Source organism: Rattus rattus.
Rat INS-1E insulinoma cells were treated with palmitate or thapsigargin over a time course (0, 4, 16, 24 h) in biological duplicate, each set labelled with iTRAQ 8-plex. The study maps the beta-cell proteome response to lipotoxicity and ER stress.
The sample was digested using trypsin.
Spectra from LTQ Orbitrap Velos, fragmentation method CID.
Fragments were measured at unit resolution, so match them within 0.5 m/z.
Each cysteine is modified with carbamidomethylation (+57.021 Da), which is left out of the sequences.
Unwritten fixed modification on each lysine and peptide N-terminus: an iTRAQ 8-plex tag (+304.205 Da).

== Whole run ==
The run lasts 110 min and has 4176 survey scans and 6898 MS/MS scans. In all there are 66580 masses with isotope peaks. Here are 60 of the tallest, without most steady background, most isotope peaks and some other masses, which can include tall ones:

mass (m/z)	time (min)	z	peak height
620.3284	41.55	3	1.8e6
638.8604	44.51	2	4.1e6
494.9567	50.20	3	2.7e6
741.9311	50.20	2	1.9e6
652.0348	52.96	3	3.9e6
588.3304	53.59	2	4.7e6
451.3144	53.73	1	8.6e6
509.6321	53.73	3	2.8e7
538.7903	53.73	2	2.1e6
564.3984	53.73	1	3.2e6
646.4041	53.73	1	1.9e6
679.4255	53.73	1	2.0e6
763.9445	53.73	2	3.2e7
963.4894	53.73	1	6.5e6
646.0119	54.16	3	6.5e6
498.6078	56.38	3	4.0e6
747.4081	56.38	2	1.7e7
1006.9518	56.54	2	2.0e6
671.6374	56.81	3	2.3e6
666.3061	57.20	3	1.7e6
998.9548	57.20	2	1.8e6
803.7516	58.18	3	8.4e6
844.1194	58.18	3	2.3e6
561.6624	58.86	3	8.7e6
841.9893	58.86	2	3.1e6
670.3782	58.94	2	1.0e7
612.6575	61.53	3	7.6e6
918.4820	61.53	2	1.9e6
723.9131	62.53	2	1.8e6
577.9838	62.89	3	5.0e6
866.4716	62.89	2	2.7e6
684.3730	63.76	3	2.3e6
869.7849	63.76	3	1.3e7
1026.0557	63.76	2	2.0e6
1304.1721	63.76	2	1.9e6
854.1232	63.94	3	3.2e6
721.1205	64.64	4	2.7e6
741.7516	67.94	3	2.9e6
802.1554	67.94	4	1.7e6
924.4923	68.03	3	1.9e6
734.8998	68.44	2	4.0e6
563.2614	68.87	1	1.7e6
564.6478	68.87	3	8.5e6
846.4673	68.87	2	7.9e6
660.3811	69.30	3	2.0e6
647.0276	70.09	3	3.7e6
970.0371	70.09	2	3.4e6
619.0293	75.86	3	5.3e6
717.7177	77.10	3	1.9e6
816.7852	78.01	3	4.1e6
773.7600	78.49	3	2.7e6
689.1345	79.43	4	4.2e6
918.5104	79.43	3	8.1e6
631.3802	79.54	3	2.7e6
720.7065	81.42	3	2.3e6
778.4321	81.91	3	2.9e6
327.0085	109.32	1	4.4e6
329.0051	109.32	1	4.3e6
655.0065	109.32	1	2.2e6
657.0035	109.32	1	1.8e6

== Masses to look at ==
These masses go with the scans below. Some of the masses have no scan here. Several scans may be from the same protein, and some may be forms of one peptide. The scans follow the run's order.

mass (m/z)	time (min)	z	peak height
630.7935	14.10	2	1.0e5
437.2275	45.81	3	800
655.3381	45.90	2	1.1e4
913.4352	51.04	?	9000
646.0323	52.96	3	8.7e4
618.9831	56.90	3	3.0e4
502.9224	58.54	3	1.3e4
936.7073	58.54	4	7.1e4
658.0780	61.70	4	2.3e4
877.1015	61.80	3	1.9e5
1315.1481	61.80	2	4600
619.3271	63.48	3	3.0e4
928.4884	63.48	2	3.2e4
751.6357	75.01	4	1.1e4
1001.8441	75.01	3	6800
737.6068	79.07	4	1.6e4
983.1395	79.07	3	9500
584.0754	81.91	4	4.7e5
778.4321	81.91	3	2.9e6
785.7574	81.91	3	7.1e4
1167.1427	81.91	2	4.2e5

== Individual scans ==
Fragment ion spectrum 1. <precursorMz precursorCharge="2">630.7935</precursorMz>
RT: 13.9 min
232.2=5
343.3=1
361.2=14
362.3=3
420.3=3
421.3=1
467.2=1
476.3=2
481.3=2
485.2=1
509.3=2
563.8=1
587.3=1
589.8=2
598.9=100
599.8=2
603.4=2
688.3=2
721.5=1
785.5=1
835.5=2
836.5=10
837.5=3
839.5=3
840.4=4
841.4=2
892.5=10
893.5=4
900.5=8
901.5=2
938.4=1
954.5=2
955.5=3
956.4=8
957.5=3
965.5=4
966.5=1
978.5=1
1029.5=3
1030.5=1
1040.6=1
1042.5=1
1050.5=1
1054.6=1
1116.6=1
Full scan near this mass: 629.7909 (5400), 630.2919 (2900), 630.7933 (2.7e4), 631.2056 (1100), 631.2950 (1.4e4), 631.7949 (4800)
Ion assignments: [(361.2, "y(3)"), (900.5, "b(5)"), (232.2, "y(2)"), (362.3, "b(1)"), (1029.5, "b(6)"), (901.5, "b(5) iso1"), (481.3, "a(2)"), (509.3, "b(2)"), (476.3, "y(4)"), (1030.5, "b(6) iso1"), (785.5, "b(4)")]
Potential peptides: {"GFM[Oxidation]EDEGR": "90%"}
Protein: General transcription factor 3C polypeptide 1 (Gtf3c1, Q63505, Rattus norvegicus)

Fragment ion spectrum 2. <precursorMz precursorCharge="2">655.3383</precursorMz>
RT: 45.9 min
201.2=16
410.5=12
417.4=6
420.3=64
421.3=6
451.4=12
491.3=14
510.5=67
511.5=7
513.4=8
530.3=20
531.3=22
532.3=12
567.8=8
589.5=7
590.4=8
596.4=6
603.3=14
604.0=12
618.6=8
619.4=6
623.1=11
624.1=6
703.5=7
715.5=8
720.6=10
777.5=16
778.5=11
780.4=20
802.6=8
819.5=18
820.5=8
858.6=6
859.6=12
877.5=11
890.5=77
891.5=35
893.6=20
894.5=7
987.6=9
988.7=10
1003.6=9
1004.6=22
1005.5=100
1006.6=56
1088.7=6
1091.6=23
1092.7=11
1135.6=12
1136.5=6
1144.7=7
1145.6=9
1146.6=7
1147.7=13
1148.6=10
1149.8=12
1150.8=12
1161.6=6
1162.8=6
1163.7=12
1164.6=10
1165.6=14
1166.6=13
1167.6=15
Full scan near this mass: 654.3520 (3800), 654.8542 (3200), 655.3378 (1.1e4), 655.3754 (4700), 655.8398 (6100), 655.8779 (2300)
Ion assignments: [(890.5, "y(7)"), (420.3, "b(1)"), (891.5, "y(7) iso1"), (780.4, "b(4)"), (530.3, "y(4)"), (893.6, "b(5)"), (819.5, "y(6)"), (491.3, "b(2)"), (410.5, "y(6)++"), (1135.6, "b(7)"), (988.7, "b(6)-H2O"), (820.5, "y(6) iso1"), (513.4, "y(4)-NH3"), (894.5, "b(5) iso1"), (1136.5, "b(7) iso1"), (421.3, "b(1) iso1"), (417.4, "y(3)")]
Potential peptides: {"DACELIER": "99%"}
Protein: Translation machinery-associated protein 16 (Tma16, A0ABK0L7W5, Rattus norvegicus)

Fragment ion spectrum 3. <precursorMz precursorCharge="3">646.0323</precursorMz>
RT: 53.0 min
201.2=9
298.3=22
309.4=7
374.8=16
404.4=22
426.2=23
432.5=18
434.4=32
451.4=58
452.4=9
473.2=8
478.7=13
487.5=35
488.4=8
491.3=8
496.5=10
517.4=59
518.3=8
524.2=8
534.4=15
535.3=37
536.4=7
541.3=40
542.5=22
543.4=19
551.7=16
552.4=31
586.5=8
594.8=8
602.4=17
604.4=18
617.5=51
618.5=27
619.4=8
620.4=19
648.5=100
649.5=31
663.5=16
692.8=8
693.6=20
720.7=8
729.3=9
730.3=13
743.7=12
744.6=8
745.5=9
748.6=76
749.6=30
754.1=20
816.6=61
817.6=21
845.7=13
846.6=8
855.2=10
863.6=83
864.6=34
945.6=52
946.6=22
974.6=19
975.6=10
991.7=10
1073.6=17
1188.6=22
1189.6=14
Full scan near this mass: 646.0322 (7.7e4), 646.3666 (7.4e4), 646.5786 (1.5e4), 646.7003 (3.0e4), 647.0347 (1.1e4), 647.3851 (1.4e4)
Ion assignments: [(648.5, "b(3)"), (863.6, "y(5)"), (748.6, "y(4)"), (816.6, "b(5)"), (517.4, "b(2)-H2O"), (451.4, "y(1)"), (945.6, "b(6)"), (617.5, "y(3)-H2O"), (535.3, "b(2)"), (487.5, "y(6)-H2O++"), (864.6, "y(5) iso1"), (434.4, "b(1)"), (552.4, "y(2)"), (649.5, "b(3) iso1"), (749.6, "y(4) iso1"), (946.6, "b(6) iso1"), (1188.6, "b(8)"), (817.6, "b(5) iso1"), (620.4, "a(3)"), (974.6, "y(6)-NH3"), (432.5, "y(5)++"), (1073.6, "b(7)"), (374.8, "y(4)++"), (534.4, "y(2)-H2O"), (1189.6, "b(8) iso1"), (743.7, "b(11)++"), (991.7, "y(6)"), (975.6, "y(6)-NH3 iso1"), (496.5, "y(6)++"), (745.5, "b(4)"), (452.4, "y(1) iso1"), (473.2, "b(6)++"), (518.3, "b(2)-H2O iso1"), (594.8, "b(8)++"), (309.4, "y(3)-H2O++"), (536.4, "b(2) iso1")]
Potential peptides: {"ETLPAEQDLT[Dehydrated]TK": "85%", "ETLPAEQDLTT[Dehydrated]K": "5%"}
Positional isomers that this scan does not fully resolve.
Protein: Proteasome subunit alpha type-1 (Psma1, P18420, Rattus norvegicus)

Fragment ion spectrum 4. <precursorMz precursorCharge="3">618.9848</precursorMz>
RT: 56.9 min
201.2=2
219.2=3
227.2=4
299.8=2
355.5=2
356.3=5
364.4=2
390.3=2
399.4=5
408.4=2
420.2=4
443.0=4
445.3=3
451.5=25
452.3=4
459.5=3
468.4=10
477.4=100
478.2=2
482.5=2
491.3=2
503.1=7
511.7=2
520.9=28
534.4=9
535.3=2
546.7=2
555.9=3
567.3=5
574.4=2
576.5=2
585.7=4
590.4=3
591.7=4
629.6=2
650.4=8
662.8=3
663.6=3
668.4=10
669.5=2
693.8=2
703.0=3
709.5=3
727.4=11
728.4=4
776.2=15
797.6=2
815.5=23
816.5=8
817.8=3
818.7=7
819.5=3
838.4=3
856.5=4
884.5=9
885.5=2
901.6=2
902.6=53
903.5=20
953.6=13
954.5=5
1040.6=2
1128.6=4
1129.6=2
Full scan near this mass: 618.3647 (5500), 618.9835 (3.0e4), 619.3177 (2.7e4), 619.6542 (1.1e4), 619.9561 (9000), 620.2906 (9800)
Ion assignments: [(477.4, "y(5)++"), (902.6, "b(5)"), (520.9, "y(6)++"), (451.5, "y(1)"), (815.5, "b(4)"), (903.5, "b(5) iso1"), (953.6, "y(5)"), (727.4, "y(3)"), (668.4, "b(3)"), (468.4, "y(5)-H2O++"), (884.5, "b(5)-H2O"), (650.4, "b(3)-H2O"), (816.5, "b(4) iso1"), (567.3, "b(2)"), (954.5, "y(5) iso1"), (1128.6, "b(7)"), (856.5, "y(4)"), (452.3, "y(1) iso1"), (728.4, "y(3) iso1"), (703.0, "b(9)++"), (838.4, "y(4)-H2O"), (885.5, "b(5)-H2O iso1"), (1129.6, "b(7) iso1"), (669.5, "b(3) iso1"), (1040.6, "y(6)")]
Potential peptides: {"DFTFSPEEM[Oxidation]K": "99%"}
Protein: Aldo-keto reductase family 1 member A1 (Akr1a1, P51635, Rattus norvegicus)

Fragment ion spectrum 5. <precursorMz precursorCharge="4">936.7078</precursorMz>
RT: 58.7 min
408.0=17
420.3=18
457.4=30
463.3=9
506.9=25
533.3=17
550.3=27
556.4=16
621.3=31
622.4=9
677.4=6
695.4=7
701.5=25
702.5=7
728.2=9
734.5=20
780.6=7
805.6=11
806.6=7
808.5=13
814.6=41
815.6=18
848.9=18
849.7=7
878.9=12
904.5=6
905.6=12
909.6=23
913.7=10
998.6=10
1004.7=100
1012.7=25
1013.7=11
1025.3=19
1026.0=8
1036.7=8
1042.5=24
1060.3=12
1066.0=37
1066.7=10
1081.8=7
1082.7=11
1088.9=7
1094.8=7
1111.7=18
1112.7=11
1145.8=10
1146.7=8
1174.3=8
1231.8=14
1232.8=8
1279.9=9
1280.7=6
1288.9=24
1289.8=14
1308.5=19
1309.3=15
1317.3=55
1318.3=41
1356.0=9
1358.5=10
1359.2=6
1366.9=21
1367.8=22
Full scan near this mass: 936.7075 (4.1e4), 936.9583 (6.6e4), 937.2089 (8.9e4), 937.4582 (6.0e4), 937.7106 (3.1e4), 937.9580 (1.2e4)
Ion assignments: [(1317.3, "y(24)++"), (814.6, "b(5)"), (621.3, "y(5)"), (457.4, "b(6)++"), (550.3, "y(4)"), (701.5, "b(4)"), (1012.7, "b(7)"), (1288.9, "y(23)++"), (1366.9, "y(25)++"), (734.5, "y(6)"), (1025.3, "y(18)++"), (815.6, "b(5) iso1"), (1111.7, "b(8)"), (533.3, "b(2) or y(4)-NH3"), (1231.8, "y(22)++"), (1013.7, "b(7) iso1"), (805.6, "y(7)"), (1112.7, "b(8) iso1"), (1145.8, "y(20)++"), (913.7, "b(6)"), (1356.0, "b(23)++"), (622.4, "y(5) iso1"), (463.3, "y(3)"), (1174.3, "y(21)++"), (1081.8, "y(19)++"), (1094.8, "b(8)-NH3"), (702.5, "b(4) iso1"), (806.6, "y(7) iso1")]
Potential peptides: {"NNPAIVVVGNN[Deamidated]GQINYDHQNDGATQALASCQR": "60%", "NNPAIVVVGNNGQIN[Deamidated]YDHQNDGATQALASCQR": "10%", "NNPAIVVVGN[Deamidated]NGQINYDHQNDGATQALASCQR": "10%", "NNPAIVVVGNNGQINYDHQN[Deamidated]DGATQALASCQR": "5%"}
Positional isomers that this scan does not fully resolve.
Protein: Protein ERGIC-53 (Lman1, Q62902, Rattus norvegicus)

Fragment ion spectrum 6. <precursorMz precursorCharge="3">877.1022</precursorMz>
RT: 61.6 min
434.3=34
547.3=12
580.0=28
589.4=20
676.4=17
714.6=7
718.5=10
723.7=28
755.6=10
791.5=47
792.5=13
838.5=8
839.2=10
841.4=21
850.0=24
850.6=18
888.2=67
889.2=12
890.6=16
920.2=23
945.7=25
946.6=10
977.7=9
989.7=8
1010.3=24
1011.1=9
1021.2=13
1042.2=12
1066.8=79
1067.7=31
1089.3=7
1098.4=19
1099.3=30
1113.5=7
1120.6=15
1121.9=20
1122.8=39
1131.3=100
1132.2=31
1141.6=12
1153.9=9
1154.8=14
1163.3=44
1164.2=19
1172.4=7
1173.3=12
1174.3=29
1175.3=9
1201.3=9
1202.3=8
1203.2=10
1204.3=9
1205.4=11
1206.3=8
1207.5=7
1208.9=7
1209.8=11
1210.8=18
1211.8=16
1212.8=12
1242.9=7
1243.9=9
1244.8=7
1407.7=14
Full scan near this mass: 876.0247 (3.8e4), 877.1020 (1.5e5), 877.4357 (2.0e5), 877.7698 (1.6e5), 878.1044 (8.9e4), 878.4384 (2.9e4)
Ion assignments: [(791.5, "b(4)"), (434.3, "b(1)"), (920.2, "y(16)++"), (589.4, "y(5)"), (676.4, "b(3) or y(11)++"), (890.6, "b(5)"), (1120.6, "b(7)"), (1407.7, "b(10)"), (792.5, "b(4) iso1"), (1021.2, "b(15)++"), (1042.2, "y(18)++"), (547.3, "b(2) or y(14)+++"), (755.6, "y(13)++"), (718.5, "y(6)"), (977.7, "y(17)++"), (1207.5, "b(8)")]
Potential peptides: {"ELEDVTESAESM[Oxidation]NREVTTLR": "99%"}
Protein: Myosin heavy chain 14 (Myh14, A0A8I6A9A3, Rattus norvegicus)

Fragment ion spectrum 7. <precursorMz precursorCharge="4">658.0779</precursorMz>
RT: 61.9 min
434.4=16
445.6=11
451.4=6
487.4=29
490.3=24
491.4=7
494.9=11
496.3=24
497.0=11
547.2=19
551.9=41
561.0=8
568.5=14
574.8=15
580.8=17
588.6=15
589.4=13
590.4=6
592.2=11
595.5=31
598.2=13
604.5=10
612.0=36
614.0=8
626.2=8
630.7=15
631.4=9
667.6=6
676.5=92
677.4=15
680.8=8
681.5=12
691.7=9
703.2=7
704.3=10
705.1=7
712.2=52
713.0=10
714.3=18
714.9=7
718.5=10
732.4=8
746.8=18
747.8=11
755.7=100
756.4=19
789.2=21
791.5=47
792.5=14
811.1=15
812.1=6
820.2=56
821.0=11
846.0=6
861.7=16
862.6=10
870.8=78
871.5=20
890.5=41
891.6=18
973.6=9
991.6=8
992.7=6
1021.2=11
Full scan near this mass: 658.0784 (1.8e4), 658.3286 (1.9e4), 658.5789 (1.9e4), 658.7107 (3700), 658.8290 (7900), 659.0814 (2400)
The same neutral mass as scan 6, at another charge and at about the same time. Shared peaks include that scan's b(1), b(4), b(5), b(15)++, y(6) and y(13)++.
Ion assignments: [(755.7, "y(13)++"), (676.5, "b(3) or y(11)++"), (870.8, "y(15)++"), (820.2, "y(14)++"), (712.2, "y(12)++"), (791.5, "b(4)"), (890.5, "b(5)"), (612.0, "y(10)++"), (490.3, "y(4)"), (547.2, "b(2) or y(14)+++"), (891.6, "b(5) iso1"), (434.4, "b(1)"), (792.5, "b(4) iso1"), (1021.2, "b(15)++"), (718.5, "y(6)"), (973.6, "b(6)-H2O"), (991.6, "b(6)"), (614.0, "y(16)+++"), (491.4, "y(4) iso1"), (451.4, "y(11)+++"), (992.7, "b(6) iso1")]
Potential peptides: {"ELEDVTESAESM[Oxidation]NREVTTLR": "99%"}
Protein: Myosin heavy chain 14 (Myh14, A0A8I6A9A3, Rattus norvegicus)

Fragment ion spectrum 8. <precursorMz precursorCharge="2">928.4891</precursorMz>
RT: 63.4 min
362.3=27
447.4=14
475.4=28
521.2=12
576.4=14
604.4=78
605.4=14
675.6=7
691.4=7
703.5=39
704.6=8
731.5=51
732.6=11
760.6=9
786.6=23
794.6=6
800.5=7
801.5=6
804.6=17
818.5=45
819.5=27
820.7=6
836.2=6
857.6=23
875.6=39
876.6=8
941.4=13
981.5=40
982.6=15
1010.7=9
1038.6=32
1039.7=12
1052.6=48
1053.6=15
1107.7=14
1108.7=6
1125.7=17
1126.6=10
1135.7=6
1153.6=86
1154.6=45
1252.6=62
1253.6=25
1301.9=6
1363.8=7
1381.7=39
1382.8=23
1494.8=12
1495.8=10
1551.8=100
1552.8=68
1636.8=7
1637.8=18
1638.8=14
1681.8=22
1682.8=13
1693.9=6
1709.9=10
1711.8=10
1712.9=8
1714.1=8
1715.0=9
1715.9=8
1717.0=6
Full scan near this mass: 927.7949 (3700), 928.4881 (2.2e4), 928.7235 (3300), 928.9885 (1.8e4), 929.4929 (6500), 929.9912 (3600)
Ion assignments: [(1153.6, "y(11)"), (604.4, "b(3)"), (1252.6, "y(12)"), (731.5, "y(7)"), (1052.6, "y(10)"), (1154.6, "y(11) iso1"), (818.5, "y(8)"), (981.5, "y(9)"), (875.6, "b(6)"), (703.5, "b(4)"), (1381.7, "y(13)"), (1038.6, "b(7)"), (475.4, "b(2)"), (819.5, "y(8) iso1"), (362.3, "b(1)"), (1253.6, "y(12) iso1"), (857.6, "b(6)-H2O"), (1382.8, "y(13) iso1"), (786.6, "b(5)-H2O"), (1681.8, "b(14)"), (1125.7, "b(8)"), (804.6, "b(5)"), (1053.6, "y(10) iso1"), (982.6, "y(9) iso1"), (447.4, "a(2)"), (576.4, "a(3)"), (605.4, "b(3) iso1"), (1107.7, "b(8)-H2O"), (1682.8, "b(14) iso1"), (1494.8, "y(14)"), (1039.7, "b(7) iso1"), (521.2, "y(5)"), (732.6, "y(7) iso1"), (1495.8, "y(14) iso1"), (1126.6, "b(8) iso1"), (876.6, "b(6) iso1"), (704.6, "b(4) iso1"), (691.4, "y(13)++"), (1363.8, "y(13)-H2O"), (800.5, "y(8)-H2O"), (675.6, "a(4)"), (1108.7, "b(8)-H2O iso1"), (1135.7, "y(11)-H2O")]
Potential peptides: {"GLEVTAYSPLGSSDR": "99%"}
Protein: Aldo-keto reductase family 1 member A1 (Akr1a1, P51635, Rattus norvegicus)

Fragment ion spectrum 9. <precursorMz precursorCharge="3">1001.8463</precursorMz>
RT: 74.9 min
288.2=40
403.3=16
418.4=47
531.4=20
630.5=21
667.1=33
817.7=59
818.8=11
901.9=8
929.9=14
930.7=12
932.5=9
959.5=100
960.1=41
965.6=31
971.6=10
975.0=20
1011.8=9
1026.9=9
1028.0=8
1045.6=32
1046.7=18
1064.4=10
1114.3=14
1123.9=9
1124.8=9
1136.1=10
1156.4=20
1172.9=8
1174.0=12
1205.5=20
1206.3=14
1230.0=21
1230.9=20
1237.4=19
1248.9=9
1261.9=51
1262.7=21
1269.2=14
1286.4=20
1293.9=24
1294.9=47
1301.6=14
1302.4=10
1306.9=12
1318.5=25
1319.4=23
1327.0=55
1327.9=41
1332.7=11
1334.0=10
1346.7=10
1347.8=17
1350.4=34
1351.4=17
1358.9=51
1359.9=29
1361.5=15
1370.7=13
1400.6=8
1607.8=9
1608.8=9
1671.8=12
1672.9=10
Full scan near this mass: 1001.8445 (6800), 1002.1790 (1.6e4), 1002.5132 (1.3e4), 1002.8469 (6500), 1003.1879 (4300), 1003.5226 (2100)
Ion assignments: [(817.7, "y(14)++"), (1358.9, "b(21)++"), (418.4, "b(1)"), (288.2, "y(2)"), (667.1, "y(11)++"), (1293.9, "y(22)++"), (630.5, "b(3)"), (531.4, "b(2)"), (1237.4, "y(21)++"), (403.3, "y(3)"), (1301.6, "b(20)++"), (1114.3, "y(19)++"), (1370.7, "b(9)"), (1671.8, "b(12)"), (1332.7, "y(11)"), (1672.9, "b(12) iso1"), (1011.8, "b(6)")]
Potential peptides: {"IIVM[Oxidation]SFPM[Oxidation]DSVDIGFRNQVDDIR": "90%"}
Protein: Auxilin (Dnajc6, A0A8I6AMT9, Rattus norvegicus)

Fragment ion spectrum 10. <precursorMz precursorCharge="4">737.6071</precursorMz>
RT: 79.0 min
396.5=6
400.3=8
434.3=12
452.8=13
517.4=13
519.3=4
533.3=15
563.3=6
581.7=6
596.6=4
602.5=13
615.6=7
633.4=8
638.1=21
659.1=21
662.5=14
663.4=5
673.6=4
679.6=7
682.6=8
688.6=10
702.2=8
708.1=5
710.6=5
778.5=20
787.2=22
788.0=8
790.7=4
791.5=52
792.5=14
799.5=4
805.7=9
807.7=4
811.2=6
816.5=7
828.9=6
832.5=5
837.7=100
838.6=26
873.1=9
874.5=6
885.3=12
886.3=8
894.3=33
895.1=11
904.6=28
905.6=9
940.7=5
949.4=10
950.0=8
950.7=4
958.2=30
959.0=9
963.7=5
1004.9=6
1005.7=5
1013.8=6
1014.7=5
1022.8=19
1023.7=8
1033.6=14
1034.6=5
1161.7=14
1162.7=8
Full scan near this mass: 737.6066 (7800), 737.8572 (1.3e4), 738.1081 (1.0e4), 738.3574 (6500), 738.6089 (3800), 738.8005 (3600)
Ion assignments: [(837.7, "y(13)++"), (791.5, "b(4)"), (894.3, "y(14)++"), (958.2, "y(15)++"), (904.6, "b(5)"), (787.2, "y(12)++"), (638.1, "b(8)++"), (659.1, "y(10)++"), (1022.8, "y(16)++"), (533.3, "b(2)"), (662.5, "b(3)"), (1033.6, "b(6)"), (1161.7, "b(7)"), (792.5, "b(4) iso1"), (602.5, "y(9)++"), (434.3, "b(1)"), (688.6, "b(9)++"), (905.6, "b(5) iso1"), (873.1, "b(12)++"), (400.3, "y(3)"), (1162.7, "b(7) iso1"), (816.5, "b(11)++"), (663.4, "b(3) iso1"), (1034.6, "b(6) iso1")]
Potential peptides: {"EVEELEQLTQQLM[Oxidation]QDM[Oxidation]EHPQR": "99%"}
Protein: Zyxin (Zyx, D4A7U1, Rattus norvegicus)

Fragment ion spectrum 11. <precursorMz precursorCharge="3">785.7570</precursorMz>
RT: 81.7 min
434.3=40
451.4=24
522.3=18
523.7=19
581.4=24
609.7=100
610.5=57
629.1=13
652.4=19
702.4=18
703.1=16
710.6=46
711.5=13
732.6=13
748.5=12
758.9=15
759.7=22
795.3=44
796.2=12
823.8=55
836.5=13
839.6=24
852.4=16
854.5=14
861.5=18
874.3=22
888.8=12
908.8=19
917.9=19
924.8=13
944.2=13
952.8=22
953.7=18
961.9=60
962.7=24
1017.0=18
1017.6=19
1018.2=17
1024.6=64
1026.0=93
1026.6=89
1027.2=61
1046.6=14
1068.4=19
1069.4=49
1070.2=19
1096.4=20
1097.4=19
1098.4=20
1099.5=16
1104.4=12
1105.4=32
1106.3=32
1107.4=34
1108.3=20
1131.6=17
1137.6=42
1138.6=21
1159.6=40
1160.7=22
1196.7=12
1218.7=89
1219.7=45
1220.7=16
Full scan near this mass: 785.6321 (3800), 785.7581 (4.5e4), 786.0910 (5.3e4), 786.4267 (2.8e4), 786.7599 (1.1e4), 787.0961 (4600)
Ion assignments: [(609.7, "y(8)++"), (1218.7, "y(8)"), (1024.6, "b(7)"), (961.9, "y(15)++"), (823.8, "b(12)++"), (710.6, "y(4)"), (1219.7, "y(8) iso1"), (795.3, "y(12)++"), (1137.6, "b(8)"), (434.3, "b(1)"), (451.4, "y(1)"), (581.4, "b(2)"), (874.3, "b(13)++"), (1138.6, "b(8) iso1"), (917.9, "b(14)++"), (652.4, "b(3)"), (522.3, "y(2)"), (861.5, "y(5)"), (854.5, "b(5)"), (711.5, "y(4) iso1")]
Potential peptides: {"EFADSLGIPFLETSAK, carrying a sodium ion in place of a proton (+21.982 Da) at an undetermined site": "90%"}
Protein: Ras-related protein Rab-1A (Rab1A, Q6NYB7, Rattus norvegicus)

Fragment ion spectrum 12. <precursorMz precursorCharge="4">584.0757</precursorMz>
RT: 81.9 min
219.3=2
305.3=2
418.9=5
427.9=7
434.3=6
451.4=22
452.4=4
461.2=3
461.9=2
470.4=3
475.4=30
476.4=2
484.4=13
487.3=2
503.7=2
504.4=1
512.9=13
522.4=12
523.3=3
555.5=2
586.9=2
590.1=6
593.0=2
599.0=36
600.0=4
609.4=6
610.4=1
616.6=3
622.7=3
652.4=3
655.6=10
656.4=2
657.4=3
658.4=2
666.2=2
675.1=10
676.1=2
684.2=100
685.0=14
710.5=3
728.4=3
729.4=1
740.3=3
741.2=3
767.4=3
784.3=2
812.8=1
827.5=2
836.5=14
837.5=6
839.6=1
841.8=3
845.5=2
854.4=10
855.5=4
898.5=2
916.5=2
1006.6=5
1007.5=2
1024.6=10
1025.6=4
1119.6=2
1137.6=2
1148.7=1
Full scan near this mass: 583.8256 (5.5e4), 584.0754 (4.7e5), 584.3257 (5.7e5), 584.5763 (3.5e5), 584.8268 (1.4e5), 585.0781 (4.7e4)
Relative to scan 11, the neutral mass is about 21.98 Da lighter. The peaks in common include scan 11's b(3), b(5), b(7), b(8), y(1), y(2) and y(4). Shifted by that mass, divided by the ion's charge: scan 11's y(8)++ to 599.0.
Ion assignments: [(684.2, "y(10)++"), (599.0, "y(8)++"), (451.4, "y(1)"), (836.5, "b(5)-H2O"), (484.4, "b(6)++"), (512.9, "b(7)++"), (522.4, "y(2)"), (854.4, "b(5)"), (675.1, "y(10)-H2O++"), (655.6, "y(9)++"), (1024.6, "b(7)"), (837.5, "b(5)-H2O iso1"), (609.4, "y(3)"), (1006.6, "b(7)-H2O"), (1025.6, "b(7) iso1"), (452.4, "y(1) iso1"), (855.5, "b(5) iso1"), (652.4, "b(3)"), (767.4, "b(4)"), (523.3, "y(2) iso1"), (710.5, "y(4)"), (1007.5, "b(7)-H2O iso1"), (1119.6, "b(8)-H2O"), (1137.6, "b(8)"), (305.3, "y(3)++"), (610.4, "y(3) iso1")]
Potential peptides: {"EFADSLGIPFLETSAK": "99%"}
Protein: Ras-related protein Rab-1A (Rab1A, Q6NYB7, Rattus norvegicus)

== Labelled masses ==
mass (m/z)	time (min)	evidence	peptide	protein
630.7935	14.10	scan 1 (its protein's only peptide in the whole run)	GFM[Oxidation]EDEGR	Gtf3c1 (rests on one peptide)
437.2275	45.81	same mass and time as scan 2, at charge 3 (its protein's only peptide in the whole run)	DACELIER	Tma16 (rests on one peptide)
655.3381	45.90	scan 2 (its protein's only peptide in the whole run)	DACELIER	Tma16 (rests on one peptide)
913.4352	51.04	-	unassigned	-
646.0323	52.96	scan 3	ETLPAEQDLT[Dehydrated]TK (site uncertain)	Psma1
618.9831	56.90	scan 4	DFTFSPEEM[Oxidation]K	Akr1a1
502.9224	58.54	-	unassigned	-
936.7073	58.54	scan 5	NNPAIVVVGNN[Deamidated]GQINYDHQNDGATQALASCQR (site uncertain)	Lman1
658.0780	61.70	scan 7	ELEDVTESAESM[Oxidation]NREVTTLR	Myh14
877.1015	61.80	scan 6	ELEDVTESAESM[Oxidation]NREVTTLR	Myh14
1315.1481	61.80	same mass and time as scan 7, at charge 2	ELEDVTESAESM[Oxidation]NREVTTLR	Myh14
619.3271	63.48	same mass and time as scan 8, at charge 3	GLEVTAYSPLGSSDR	Akr1a1
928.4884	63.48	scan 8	GLEVTAYSPLGSSDR	Akr1a1
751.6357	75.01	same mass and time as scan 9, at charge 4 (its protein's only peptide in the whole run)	IIVM[Oxidation]SFPM[Oxidation]DSVDIGFRNQVDDIR	Dnajc6 (rests on one peptide)
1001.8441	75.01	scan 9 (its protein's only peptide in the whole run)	IIVM[Oxidation]SFPM[Oxidation]DSVDIGFRNQVDDIR	Dnajc6 (rests on one peptide)
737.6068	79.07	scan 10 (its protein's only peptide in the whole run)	EVEELEQLTQQLM[Oxidation]QDM[Oxidation]EHPQR	Zyx (rests on one peptide)
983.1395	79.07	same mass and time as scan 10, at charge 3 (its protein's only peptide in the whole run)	EVEELEQLTQQLM[Oxidation]QDM[Oxidation]EHPQR	Zyx (rests on one peptide)
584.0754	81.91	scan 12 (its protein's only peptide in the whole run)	EFADSLGIPFLETSAK	Rab1A (rests on one peptide)
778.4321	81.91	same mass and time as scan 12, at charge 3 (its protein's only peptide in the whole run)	EFADSLGIPFLETSAK	Rab1A (rests on one peptide)
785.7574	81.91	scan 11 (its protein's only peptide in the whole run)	EFADSLGIPFLETSAK with a sodium ion in place of a proton (+21.982 Da); the site is not settled	Rab1A (rests on one peptide)
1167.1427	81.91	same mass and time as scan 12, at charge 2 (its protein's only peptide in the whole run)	EFADSLGIPFLETSAK	Rab1A (rests on one peptide)

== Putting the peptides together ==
- Scans 4 and 8: 2 peptides of Aldo-keto reductase family 1 member A1 (Akr1a1, P51635, Rattus norvegicus). These scans cover residues 204-218 and 278-287 of its 325 residues.